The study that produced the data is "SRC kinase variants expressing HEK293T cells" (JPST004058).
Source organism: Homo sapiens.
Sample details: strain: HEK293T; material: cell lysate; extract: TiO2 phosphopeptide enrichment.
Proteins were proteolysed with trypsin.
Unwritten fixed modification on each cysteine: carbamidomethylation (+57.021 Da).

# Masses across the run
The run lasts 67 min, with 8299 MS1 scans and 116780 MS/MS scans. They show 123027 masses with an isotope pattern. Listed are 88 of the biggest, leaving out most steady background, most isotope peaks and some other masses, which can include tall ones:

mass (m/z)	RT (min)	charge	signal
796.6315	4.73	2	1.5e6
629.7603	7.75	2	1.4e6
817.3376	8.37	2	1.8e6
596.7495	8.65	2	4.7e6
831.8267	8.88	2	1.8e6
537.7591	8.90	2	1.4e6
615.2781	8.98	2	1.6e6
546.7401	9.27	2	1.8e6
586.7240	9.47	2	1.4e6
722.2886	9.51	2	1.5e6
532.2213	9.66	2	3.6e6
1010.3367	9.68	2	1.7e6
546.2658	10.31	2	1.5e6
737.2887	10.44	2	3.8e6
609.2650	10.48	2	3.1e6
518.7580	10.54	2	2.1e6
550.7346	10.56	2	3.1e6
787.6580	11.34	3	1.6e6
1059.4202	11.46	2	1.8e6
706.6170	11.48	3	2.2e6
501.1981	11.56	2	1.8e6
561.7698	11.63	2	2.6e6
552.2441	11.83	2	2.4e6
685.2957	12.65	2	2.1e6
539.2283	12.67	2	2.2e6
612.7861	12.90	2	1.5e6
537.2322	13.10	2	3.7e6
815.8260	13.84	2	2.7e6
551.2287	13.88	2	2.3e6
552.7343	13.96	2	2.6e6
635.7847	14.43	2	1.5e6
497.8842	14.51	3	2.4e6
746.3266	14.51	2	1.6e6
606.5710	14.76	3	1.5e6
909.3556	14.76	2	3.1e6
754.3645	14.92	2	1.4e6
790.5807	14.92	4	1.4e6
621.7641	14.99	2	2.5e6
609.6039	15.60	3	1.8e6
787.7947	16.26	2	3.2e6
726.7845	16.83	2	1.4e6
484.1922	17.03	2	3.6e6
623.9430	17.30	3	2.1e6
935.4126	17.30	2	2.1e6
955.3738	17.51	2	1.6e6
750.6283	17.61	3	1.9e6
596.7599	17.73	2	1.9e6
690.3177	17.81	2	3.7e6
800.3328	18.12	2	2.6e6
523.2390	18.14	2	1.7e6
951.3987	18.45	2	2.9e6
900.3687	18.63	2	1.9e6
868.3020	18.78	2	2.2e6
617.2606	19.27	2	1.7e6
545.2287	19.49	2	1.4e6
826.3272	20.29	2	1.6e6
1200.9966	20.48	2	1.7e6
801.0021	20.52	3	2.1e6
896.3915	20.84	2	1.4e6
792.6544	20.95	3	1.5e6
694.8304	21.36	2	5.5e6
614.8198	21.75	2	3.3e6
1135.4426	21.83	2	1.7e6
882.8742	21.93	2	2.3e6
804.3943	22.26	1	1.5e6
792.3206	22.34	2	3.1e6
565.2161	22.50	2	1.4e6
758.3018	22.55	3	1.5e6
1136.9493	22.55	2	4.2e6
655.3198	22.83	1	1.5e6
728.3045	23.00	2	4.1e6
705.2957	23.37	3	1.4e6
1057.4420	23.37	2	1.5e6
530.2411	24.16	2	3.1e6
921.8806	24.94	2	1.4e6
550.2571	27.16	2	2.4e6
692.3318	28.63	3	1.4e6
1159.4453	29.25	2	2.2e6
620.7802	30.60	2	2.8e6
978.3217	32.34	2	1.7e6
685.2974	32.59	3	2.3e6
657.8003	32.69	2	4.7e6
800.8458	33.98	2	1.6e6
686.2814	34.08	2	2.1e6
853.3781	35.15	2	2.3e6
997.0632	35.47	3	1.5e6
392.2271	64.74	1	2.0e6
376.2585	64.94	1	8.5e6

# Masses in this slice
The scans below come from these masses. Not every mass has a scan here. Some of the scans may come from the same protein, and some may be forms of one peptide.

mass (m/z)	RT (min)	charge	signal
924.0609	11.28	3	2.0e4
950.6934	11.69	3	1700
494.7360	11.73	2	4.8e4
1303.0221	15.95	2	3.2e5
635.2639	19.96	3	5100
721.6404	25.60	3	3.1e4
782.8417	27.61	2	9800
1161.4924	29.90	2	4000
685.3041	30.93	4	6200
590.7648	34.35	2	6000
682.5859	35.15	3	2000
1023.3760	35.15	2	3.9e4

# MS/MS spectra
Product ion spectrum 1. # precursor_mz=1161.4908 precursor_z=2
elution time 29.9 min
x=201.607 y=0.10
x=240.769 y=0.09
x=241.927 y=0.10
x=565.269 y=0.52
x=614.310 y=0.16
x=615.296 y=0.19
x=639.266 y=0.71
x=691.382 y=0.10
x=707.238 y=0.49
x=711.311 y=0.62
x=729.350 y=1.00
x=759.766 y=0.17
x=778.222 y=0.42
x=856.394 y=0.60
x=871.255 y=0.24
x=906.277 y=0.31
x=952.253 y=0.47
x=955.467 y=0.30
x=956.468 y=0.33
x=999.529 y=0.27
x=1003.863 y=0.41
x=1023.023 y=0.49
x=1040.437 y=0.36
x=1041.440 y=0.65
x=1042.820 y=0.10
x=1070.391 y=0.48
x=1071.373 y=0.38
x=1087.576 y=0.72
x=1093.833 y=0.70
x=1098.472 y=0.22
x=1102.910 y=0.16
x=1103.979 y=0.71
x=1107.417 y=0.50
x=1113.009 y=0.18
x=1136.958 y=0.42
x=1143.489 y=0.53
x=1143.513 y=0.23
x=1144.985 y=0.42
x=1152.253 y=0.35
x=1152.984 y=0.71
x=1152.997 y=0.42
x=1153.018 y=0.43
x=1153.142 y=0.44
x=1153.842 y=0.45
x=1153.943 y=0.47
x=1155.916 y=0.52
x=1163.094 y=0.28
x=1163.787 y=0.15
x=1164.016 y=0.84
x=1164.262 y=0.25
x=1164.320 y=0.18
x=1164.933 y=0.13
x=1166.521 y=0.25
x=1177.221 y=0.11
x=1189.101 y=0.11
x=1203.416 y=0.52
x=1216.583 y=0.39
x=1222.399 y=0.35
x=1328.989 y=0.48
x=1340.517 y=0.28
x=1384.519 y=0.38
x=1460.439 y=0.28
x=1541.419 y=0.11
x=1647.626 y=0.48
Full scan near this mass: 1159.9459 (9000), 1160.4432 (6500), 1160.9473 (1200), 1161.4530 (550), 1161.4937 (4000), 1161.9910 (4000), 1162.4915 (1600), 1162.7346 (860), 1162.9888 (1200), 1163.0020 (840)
Sequence: QDSSTGSY[Phospho]SINFVQNPNNNR [more likely than not]
Annotated peaks: y5 = 614.310; y6-NH3 = 711.311; y7 = 856.394; b8 = 906.277; y8 = 955.467; y8 13C = 956.468; prec-NH3²⁺ = 1152.984; b11-NH3 = 1203.416; y10 = 1216.583

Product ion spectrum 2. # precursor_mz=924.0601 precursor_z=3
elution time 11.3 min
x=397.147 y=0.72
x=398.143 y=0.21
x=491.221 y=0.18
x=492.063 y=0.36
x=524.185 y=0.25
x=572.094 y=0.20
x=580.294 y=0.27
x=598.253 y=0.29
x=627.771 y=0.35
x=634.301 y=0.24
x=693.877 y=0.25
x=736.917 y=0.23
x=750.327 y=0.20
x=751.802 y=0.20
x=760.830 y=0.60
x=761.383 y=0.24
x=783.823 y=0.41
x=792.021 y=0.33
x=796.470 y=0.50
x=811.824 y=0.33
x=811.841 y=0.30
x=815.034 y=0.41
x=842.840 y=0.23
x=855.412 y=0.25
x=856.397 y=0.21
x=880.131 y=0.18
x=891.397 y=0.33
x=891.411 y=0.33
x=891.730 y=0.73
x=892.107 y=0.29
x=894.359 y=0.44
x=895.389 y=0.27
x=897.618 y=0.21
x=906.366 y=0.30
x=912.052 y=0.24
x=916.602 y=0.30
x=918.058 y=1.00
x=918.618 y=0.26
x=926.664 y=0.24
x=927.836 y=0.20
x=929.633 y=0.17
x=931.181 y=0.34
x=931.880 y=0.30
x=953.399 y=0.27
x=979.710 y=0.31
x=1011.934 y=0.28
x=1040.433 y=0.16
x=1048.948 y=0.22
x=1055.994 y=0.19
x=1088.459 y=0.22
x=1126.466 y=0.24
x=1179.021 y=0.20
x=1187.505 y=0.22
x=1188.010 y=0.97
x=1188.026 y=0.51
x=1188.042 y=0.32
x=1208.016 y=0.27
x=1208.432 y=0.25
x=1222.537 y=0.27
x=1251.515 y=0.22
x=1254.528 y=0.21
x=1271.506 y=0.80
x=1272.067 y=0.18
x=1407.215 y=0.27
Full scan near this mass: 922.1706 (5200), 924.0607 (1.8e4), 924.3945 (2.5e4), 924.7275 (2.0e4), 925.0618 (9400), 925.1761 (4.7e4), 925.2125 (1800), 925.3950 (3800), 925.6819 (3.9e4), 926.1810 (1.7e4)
Sequence: TKS[Phospho]PPASSAASADQHSQSGSSSDNTER [less likely]; else T[Phospho]KSPPASSAASADQHSQSGSSSDNTER [less likely]; else TKSPPAS[Phospho]SAASADQHSQSGSSSDNTER [less likely]
Annotated peaks, assuming the first: b3 = 397.147; y12²⁺ = 627.771; b15-NH3²⁺ = 750.327; y14-NH3²⁺ = 751.802; prec-H3PO4³⁺ = 891.397; prec-H3PO4³⁺ 13C = 891.730; y8 = 895.389; prec-H2O³⁺ = 918.058; b23²⁺ = 1126.466; y24-NH3²⁺ = 1179.021; y24²⁺ = 1187.505; b13 = 1251.515; y12 = 1254.528

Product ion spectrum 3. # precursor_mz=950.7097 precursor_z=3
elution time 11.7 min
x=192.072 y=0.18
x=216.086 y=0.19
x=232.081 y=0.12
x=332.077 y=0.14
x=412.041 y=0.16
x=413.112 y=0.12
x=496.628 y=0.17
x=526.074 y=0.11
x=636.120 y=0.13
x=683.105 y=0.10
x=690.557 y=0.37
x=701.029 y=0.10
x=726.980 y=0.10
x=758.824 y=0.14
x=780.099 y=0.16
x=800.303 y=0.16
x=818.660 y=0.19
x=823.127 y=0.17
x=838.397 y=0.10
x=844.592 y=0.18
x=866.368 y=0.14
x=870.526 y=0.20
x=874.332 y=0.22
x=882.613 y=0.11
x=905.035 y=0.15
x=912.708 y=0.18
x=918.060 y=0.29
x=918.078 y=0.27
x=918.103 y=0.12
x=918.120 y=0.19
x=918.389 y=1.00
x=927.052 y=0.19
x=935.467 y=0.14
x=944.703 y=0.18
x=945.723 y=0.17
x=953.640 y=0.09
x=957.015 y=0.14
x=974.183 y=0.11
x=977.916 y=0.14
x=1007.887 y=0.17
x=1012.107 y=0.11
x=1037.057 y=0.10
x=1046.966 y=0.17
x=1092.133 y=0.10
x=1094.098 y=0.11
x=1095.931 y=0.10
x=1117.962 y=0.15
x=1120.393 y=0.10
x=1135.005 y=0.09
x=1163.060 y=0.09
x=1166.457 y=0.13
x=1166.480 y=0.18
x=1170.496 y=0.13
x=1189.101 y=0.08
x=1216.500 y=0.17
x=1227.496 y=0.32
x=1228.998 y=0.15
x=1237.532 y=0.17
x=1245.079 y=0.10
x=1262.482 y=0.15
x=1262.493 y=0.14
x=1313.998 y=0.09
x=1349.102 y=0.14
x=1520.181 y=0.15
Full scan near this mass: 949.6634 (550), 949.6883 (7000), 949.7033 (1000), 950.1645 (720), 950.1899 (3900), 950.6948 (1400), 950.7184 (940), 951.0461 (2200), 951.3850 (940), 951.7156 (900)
Sequence: TKS[Phospho]PPASSAASADQHSQS[Phospho]GSSSDNTER [less likely]; else T[Phospho]KSPPASSAASADQHSQS[Phospho]GSSSDNTER [less likely]; else TKS[Phospho]PPASSAASADQHSQSGS[Phospho]SSDNTER [less likely]; else T[Phospho]KSPPASSAASADQHSQSGS[Phospho]SSDNTER [less likely]
Annotated peaks, assuming the first: b15²⁺ = 758.824; y14²⁺ = 800.303; y24³⁺ = 818.660; b17²⁺ = 866.368; y25³⁺ = 874.332; prec-H3PO4³⁺ = 918.060; prec-H2O³⁺ = 944.703; y19²⁺ = 1007.887; y24²⁺ = 1227.496

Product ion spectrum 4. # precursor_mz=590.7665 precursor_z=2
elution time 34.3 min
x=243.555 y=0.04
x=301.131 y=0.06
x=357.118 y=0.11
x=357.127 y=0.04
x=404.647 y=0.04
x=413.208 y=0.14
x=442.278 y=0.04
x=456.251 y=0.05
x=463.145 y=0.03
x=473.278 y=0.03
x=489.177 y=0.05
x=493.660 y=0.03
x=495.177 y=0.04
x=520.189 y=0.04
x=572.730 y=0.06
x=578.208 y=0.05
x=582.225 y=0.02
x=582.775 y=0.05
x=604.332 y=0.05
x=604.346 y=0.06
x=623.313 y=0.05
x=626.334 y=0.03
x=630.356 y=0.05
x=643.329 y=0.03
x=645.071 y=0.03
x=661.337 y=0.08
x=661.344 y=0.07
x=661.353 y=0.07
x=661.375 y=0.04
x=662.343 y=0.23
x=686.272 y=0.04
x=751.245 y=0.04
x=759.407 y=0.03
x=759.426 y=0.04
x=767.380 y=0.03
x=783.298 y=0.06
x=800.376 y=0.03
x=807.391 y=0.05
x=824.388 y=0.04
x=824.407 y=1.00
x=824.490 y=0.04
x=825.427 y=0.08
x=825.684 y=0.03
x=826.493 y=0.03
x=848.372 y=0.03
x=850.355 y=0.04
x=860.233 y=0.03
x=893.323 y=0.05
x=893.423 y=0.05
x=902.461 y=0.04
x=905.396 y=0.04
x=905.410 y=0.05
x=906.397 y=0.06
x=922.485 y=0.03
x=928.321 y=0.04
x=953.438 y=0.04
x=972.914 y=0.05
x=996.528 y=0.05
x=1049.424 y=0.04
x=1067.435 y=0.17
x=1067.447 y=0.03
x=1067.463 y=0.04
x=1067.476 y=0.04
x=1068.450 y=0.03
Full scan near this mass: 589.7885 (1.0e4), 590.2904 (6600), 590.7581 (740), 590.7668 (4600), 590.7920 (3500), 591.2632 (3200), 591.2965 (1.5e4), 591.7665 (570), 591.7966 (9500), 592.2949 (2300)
Sequence: IY[Phospho]YGMNALR [almost certain]
Annotated peaks: b2 = 357.118; y4-NH3 = 456.251; y4 = 473.278; b3 = 520.189; y5 = 604.332; y6 = 661.344; y7-NH3 = 807.391; y7 = 824.407; b7 = 893.323; y8 = 1067.435

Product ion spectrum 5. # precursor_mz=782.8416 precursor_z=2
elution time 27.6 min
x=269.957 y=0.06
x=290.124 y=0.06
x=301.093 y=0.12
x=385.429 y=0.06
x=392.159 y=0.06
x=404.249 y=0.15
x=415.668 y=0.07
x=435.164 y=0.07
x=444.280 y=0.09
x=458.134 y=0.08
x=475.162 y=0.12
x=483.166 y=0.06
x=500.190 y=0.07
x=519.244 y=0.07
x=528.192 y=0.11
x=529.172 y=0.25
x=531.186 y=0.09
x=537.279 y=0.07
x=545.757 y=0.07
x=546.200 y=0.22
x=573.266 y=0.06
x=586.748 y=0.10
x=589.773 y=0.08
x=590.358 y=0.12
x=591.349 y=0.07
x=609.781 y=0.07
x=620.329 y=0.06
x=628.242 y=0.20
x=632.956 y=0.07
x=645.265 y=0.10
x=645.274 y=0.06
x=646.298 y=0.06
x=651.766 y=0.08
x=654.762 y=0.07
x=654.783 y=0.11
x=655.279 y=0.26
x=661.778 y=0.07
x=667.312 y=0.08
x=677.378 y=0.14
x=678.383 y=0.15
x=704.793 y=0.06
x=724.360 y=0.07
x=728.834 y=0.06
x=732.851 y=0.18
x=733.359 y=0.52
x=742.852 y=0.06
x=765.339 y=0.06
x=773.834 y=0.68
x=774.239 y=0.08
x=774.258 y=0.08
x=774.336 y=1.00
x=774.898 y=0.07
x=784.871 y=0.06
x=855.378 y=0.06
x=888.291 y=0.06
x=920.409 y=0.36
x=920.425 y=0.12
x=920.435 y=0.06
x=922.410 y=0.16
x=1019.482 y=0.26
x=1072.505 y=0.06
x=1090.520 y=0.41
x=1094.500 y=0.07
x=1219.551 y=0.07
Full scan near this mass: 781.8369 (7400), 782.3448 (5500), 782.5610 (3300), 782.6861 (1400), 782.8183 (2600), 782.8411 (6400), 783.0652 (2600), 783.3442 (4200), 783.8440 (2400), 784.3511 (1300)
Sequence: QGCEAVY[Phospho]SSVSGLK [almost certain]
Annotated peaks: y4 = 404.249; b4-NH3 = 458.134; b4 = 475.162; b5-H2O = 528.192; b5-NH3 = 529.172; y10²⁺ = 545.757; b5 = 546.200; y6 = 590.358; b6-NH3 = 628.242; b6 = 645.265; y7 = 677.378; prec-H2O²⁺ = 773.834; prec-NH3²⁺ = 774.336; b7 = 888.291; y8 = 920.409; y9 = 1019.482; y10-H2O = 1072.505; y10 = 1090.520; y11 = 1219.551

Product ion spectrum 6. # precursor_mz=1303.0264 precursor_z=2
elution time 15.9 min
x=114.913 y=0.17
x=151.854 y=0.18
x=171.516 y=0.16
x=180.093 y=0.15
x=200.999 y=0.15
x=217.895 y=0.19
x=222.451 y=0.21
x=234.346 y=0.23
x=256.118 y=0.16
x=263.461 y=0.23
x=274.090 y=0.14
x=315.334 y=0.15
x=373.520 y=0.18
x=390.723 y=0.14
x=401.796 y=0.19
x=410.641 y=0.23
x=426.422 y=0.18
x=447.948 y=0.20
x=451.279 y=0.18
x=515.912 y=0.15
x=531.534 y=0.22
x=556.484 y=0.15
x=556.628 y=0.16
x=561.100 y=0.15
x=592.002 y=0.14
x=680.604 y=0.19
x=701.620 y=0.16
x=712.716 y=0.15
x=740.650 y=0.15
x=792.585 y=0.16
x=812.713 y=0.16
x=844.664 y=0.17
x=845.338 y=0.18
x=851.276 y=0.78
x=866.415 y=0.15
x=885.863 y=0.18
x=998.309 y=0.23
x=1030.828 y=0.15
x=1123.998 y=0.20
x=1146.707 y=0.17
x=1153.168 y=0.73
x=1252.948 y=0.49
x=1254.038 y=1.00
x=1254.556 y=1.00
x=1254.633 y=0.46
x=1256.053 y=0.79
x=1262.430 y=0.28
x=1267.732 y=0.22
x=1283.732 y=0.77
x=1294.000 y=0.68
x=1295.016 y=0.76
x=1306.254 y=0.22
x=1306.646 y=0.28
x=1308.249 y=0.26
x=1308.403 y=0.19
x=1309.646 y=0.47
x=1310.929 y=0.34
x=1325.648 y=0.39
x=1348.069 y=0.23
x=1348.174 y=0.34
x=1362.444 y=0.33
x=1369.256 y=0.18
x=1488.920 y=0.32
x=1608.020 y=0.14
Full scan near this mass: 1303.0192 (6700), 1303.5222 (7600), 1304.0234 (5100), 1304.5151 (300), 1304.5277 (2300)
Sequence: unassigned

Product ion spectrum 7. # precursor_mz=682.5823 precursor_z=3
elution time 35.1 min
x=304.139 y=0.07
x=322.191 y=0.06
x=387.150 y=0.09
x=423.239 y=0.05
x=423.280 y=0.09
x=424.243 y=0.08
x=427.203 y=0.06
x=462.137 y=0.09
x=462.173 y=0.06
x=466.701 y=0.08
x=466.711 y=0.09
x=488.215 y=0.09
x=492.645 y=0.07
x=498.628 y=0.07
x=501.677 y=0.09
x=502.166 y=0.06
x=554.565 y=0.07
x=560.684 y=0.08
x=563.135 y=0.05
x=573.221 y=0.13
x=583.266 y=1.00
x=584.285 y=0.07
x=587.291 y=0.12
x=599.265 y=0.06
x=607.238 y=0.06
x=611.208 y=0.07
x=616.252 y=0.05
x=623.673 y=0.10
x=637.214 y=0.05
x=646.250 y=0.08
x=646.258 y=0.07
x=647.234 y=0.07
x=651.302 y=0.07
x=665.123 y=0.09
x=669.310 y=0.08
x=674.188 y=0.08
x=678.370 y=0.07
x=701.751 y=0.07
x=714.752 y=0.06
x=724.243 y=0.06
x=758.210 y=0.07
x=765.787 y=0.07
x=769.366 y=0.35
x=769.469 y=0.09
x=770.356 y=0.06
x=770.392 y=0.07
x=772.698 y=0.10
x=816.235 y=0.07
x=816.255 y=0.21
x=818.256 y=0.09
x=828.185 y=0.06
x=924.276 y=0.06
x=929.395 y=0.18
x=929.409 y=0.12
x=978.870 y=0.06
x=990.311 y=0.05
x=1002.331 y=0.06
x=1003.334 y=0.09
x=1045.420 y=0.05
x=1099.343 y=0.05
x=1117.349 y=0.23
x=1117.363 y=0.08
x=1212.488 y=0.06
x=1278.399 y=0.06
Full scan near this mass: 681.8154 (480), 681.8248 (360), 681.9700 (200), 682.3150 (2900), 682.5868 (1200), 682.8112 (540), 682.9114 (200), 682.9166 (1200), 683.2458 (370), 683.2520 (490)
Sequence: PSSDEGY[Phospho]WDCSVCTFR [almost certain]
Annotated peaks: y2 = 322.191; b4 = 387.150; y3 = 423.239; b6 = 573.221; y4 = 583.266; y9-NH3²⁺ = 607.238; y11²⁺ = 765.787; y6 = 769.366; b7 = 816.235; y7 = 929.395; b8 = 1002.331; b9-H2O = 1099.343; b9 = 1117.349; y9-H2O = 1212.488

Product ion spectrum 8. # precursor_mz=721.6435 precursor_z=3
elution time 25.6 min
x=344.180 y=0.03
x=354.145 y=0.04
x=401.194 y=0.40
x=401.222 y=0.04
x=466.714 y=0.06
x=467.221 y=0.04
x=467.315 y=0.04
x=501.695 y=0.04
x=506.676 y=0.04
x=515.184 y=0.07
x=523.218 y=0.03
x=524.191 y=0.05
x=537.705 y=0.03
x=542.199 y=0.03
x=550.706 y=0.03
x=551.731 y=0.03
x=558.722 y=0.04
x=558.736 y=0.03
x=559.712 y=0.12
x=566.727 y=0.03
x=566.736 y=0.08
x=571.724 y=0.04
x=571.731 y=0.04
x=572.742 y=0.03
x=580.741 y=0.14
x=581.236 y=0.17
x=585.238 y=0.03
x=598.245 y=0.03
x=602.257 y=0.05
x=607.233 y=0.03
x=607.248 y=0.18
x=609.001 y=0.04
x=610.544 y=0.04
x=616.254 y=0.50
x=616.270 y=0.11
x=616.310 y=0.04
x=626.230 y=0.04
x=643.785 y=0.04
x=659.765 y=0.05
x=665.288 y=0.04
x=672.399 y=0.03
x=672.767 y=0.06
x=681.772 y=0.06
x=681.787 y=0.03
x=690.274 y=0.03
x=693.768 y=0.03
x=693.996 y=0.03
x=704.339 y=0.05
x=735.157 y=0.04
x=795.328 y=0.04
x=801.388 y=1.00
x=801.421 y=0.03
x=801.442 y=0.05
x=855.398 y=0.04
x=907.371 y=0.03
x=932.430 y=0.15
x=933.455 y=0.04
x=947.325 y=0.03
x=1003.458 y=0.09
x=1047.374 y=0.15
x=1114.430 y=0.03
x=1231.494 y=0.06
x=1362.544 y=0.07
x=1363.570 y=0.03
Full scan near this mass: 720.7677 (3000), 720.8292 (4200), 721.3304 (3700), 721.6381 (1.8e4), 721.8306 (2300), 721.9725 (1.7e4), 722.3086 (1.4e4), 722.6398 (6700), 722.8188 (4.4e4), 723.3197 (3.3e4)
Sequence: SSNREY[Phospho]ETLAMPEGSQAGR [highly likely]
Annotated peaks: internal ETL = 344.180; y8²⁺ = 401.194; y9²⁺ = 466.714; b8-H2O²⁺ = 515.184; b8²⁺ = 524.191; b9-H2O²⁺ = 571.731; b9²⁺ = 580.741; b10-H2O²⁺ = 607.248; b10²⁺ = 616.254; b11-H2O²⁺ = 672.767; b11²⁺ = 681.772; y7 = 704.339; y14²⁺ = 795.328; y8 = 801.388; y9 = 932.430; y10 = 1003.458; b8 = 1047.374; b10 = 1231.494; b11 = 1362.544

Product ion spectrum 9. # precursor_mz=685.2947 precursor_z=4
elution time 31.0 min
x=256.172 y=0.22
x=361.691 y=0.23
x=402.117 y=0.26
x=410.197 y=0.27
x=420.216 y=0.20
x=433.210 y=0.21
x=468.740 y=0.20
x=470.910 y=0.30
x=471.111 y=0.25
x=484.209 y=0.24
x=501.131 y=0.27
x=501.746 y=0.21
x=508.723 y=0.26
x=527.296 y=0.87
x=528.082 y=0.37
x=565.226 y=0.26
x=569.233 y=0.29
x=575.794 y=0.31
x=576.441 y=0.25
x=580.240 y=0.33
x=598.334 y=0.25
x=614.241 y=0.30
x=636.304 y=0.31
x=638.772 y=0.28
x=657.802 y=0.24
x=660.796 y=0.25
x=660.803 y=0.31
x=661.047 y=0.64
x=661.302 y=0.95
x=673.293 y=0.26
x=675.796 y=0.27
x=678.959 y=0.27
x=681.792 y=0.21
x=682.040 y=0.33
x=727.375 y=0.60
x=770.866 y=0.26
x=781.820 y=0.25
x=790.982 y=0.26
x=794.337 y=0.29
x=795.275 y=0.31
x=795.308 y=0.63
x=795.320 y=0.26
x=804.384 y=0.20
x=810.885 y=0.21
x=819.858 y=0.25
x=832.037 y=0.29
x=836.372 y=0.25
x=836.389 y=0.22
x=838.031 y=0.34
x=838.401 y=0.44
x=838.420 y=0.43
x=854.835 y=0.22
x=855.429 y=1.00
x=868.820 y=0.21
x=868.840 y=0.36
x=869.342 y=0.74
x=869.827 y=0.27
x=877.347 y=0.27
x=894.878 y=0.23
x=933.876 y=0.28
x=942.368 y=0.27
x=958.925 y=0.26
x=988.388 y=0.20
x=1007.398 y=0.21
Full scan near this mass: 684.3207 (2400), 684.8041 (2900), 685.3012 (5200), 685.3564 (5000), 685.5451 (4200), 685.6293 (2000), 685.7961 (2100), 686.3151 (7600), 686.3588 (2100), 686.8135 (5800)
Sequence: RVNSNGKES[Phospho]PGSS[Phospho]EFFQEAVSHGK [about even]; else RVNSNGKES[Phospho]PGS[Phospho]SEFFQEAVSHGK [less likely]; else RVNS[Phospho]NGKES[Phospho]PGSSEFFQEAVSHGK [less likely]
Annotated peaks, assuming the first: b2 = 256.172; y9²⁺ = 501.746; y5 = 527.296; y6 = 598.334; b12-NH3²⁺ = 638.772; prec-H3PO4⁴⁺ = 660.803; b13-H3PO4²⁺ = 681.792; y7 = 727.375; b14²⁺ = 795.308; y14²⁺ = 795.320; b15-H3PO4²⁺ = 819.858; y8-NH3 = 838.401; y8 = 855.429; b15²⁺ = 868.840; b15²⁺ 13C = 869.342; b16-NH3²⁺ = 933.876; b16²⁺ = 942.368

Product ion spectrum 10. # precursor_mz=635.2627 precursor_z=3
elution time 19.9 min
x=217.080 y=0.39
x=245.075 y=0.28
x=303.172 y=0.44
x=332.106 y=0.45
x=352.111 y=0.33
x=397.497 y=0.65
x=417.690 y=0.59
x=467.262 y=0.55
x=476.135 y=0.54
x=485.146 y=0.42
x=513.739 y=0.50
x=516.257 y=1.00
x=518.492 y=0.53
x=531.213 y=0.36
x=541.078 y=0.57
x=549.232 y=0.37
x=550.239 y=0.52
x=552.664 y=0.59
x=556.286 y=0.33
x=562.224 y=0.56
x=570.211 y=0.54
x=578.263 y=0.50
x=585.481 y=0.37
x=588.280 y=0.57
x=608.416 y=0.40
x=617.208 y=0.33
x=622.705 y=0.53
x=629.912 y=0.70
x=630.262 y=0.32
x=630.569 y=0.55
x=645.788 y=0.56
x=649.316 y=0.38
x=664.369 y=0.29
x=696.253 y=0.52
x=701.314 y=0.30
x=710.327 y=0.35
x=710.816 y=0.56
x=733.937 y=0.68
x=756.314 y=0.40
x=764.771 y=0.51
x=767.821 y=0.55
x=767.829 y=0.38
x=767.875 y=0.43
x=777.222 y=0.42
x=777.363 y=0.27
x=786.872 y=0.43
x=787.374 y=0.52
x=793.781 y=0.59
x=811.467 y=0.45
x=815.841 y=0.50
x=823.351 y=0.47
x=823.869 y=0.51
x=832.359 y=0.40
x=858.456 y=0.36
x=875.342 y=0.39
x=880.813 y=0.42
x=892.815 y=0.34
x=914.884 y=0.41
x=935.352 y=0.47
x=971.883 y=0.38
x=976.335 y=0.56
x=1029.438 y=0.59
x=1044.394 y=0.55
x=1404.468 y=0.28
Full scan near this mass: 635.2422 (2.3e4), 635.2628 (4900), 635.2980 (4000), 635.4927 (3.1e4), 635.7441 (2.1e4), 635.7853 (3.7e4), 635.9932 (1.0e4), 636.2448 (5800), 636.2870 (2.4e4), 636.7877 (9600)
Sequence: [Gln->pyro-Glu]-QEEDEDY[Phospho]REFPQKK [highly likely]
Annotated peaks: b3-H2O = 352.111; b4 = 485.146; y8²⁺ = 588.280; y9²⁺ = 645.788; y10-H2O²⁺ = 701.314; y10²⁺ = 710.327; y11²⁺ = 767.829; y12-H2O²⁺ = 823.351; y12²⁺ = 832.359; b10 = 1404.468

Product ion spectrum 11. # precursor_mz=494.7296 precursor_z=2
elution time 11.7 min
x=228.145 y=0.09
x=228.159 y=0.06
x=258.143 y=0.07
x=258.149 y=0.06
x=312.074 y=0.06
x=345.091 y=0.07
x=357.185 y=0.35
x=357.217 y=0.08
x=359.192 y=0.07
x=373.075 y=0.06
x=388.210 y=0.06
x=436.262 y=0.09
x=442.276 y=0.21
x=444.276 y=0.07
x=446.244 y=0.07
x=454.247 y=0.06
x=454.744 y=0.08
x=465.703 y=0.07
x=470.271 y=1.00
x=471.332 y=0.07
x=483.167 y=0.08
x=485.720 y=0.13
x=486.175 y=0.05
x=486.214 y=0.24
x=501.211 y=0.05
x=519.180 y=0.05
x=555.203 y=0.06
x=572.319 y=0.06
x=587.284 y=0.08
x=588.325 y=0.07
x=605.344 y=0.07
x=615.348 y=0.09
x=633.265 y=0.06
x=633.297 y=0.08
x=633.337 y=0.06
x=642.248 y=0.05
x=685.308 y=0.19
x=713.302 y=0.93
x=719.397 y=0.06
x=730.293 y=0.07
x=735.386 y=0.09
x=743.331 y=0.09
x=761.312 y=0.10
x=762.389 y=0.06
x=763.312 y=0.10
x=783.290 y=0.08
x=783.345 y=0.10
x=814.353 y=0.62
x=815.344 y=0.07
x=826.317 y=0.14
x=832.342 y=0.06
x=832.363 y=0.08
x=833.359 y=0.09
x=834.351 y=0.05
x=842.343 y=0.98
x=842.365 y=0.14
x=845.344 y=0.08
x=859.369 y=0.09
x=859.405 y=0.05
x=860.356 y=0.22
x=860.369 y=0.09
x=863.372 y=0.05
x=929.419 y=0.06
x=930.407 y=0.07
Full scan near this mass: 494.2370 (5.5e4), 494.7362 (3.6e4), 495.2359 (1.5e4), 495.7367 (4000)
Sequence: RAELY[Phospho]EK [almost certain]
Annotated peaks: b2 = 228.145; y2-H2O = 258.143; b3 = 357.185; internal Y[Phospho]E = 373.075; a4 = 442.276; b4 = 470.271; prec-H2O²⁺ = 485.720; prec-NH3²⁺ = 486.214; y3 = 519.180; a5 = 685.308; b5 = 713.302; y5 = 761.312; a6 = 814.353; y6 = 832.342; b6 = 842.343

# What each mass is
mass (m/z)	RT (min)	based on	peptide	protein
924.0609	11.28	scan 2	TKS[Phospho]PPASSAASADQHSQSGSSSDNTER (only a guess)	YAF2, if the peptide is right
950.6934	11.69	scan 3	TKS[Phospho]PPASSAASADQHSQS[Phospho]GSSSDNTER (only a guess)	YAF2, if the peptide is right
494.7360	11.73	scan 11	RAELY[Phospho]EK	TTC1
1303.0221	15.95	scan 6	no label	-
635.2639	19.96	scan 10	[Gln->pyro-Glu]-QEEDEDY[Phospho]REFPQKK	ZNF512
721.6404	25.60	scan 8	SSNREY[Phospho]ETLAMPEGSQAGR	TTF1
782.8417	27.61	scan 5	QGCEAVY[Phospho]SSVSGLK	ZNF512
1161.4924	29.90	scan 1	QDSSTGSY[Phospho]SINFVQNPNNNR (uncertain)	TTC1, if the peptide is right
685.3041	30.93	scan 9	RVNSNGKES[Phospho]PGSS[Phospho]EFFQEAVSHGK (site uncertain)	MIER1
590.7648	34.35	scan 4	IY[Phospho]YGMNALR	TTF1
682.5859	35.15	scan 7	PSSDEGY[Phospho]WDCSVCTFR	YAF2
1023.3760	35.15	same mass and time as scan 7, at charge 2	PSSDEGY[Phospho]WDCSVCTFR	YAF2

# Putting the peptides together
- Scans 4 and 8: 2 peptides of Transcription termination factor 1 (TTF1, Q15361). These scans cover residues 226-244 and 755-763 of its 905 residues.
- Scans 5 and 10: 2 peptides of Zinc finger protein 512 (ZNF512, Q96ME7). These scans cover residues 107-120 and 411-424 of its 567 residues.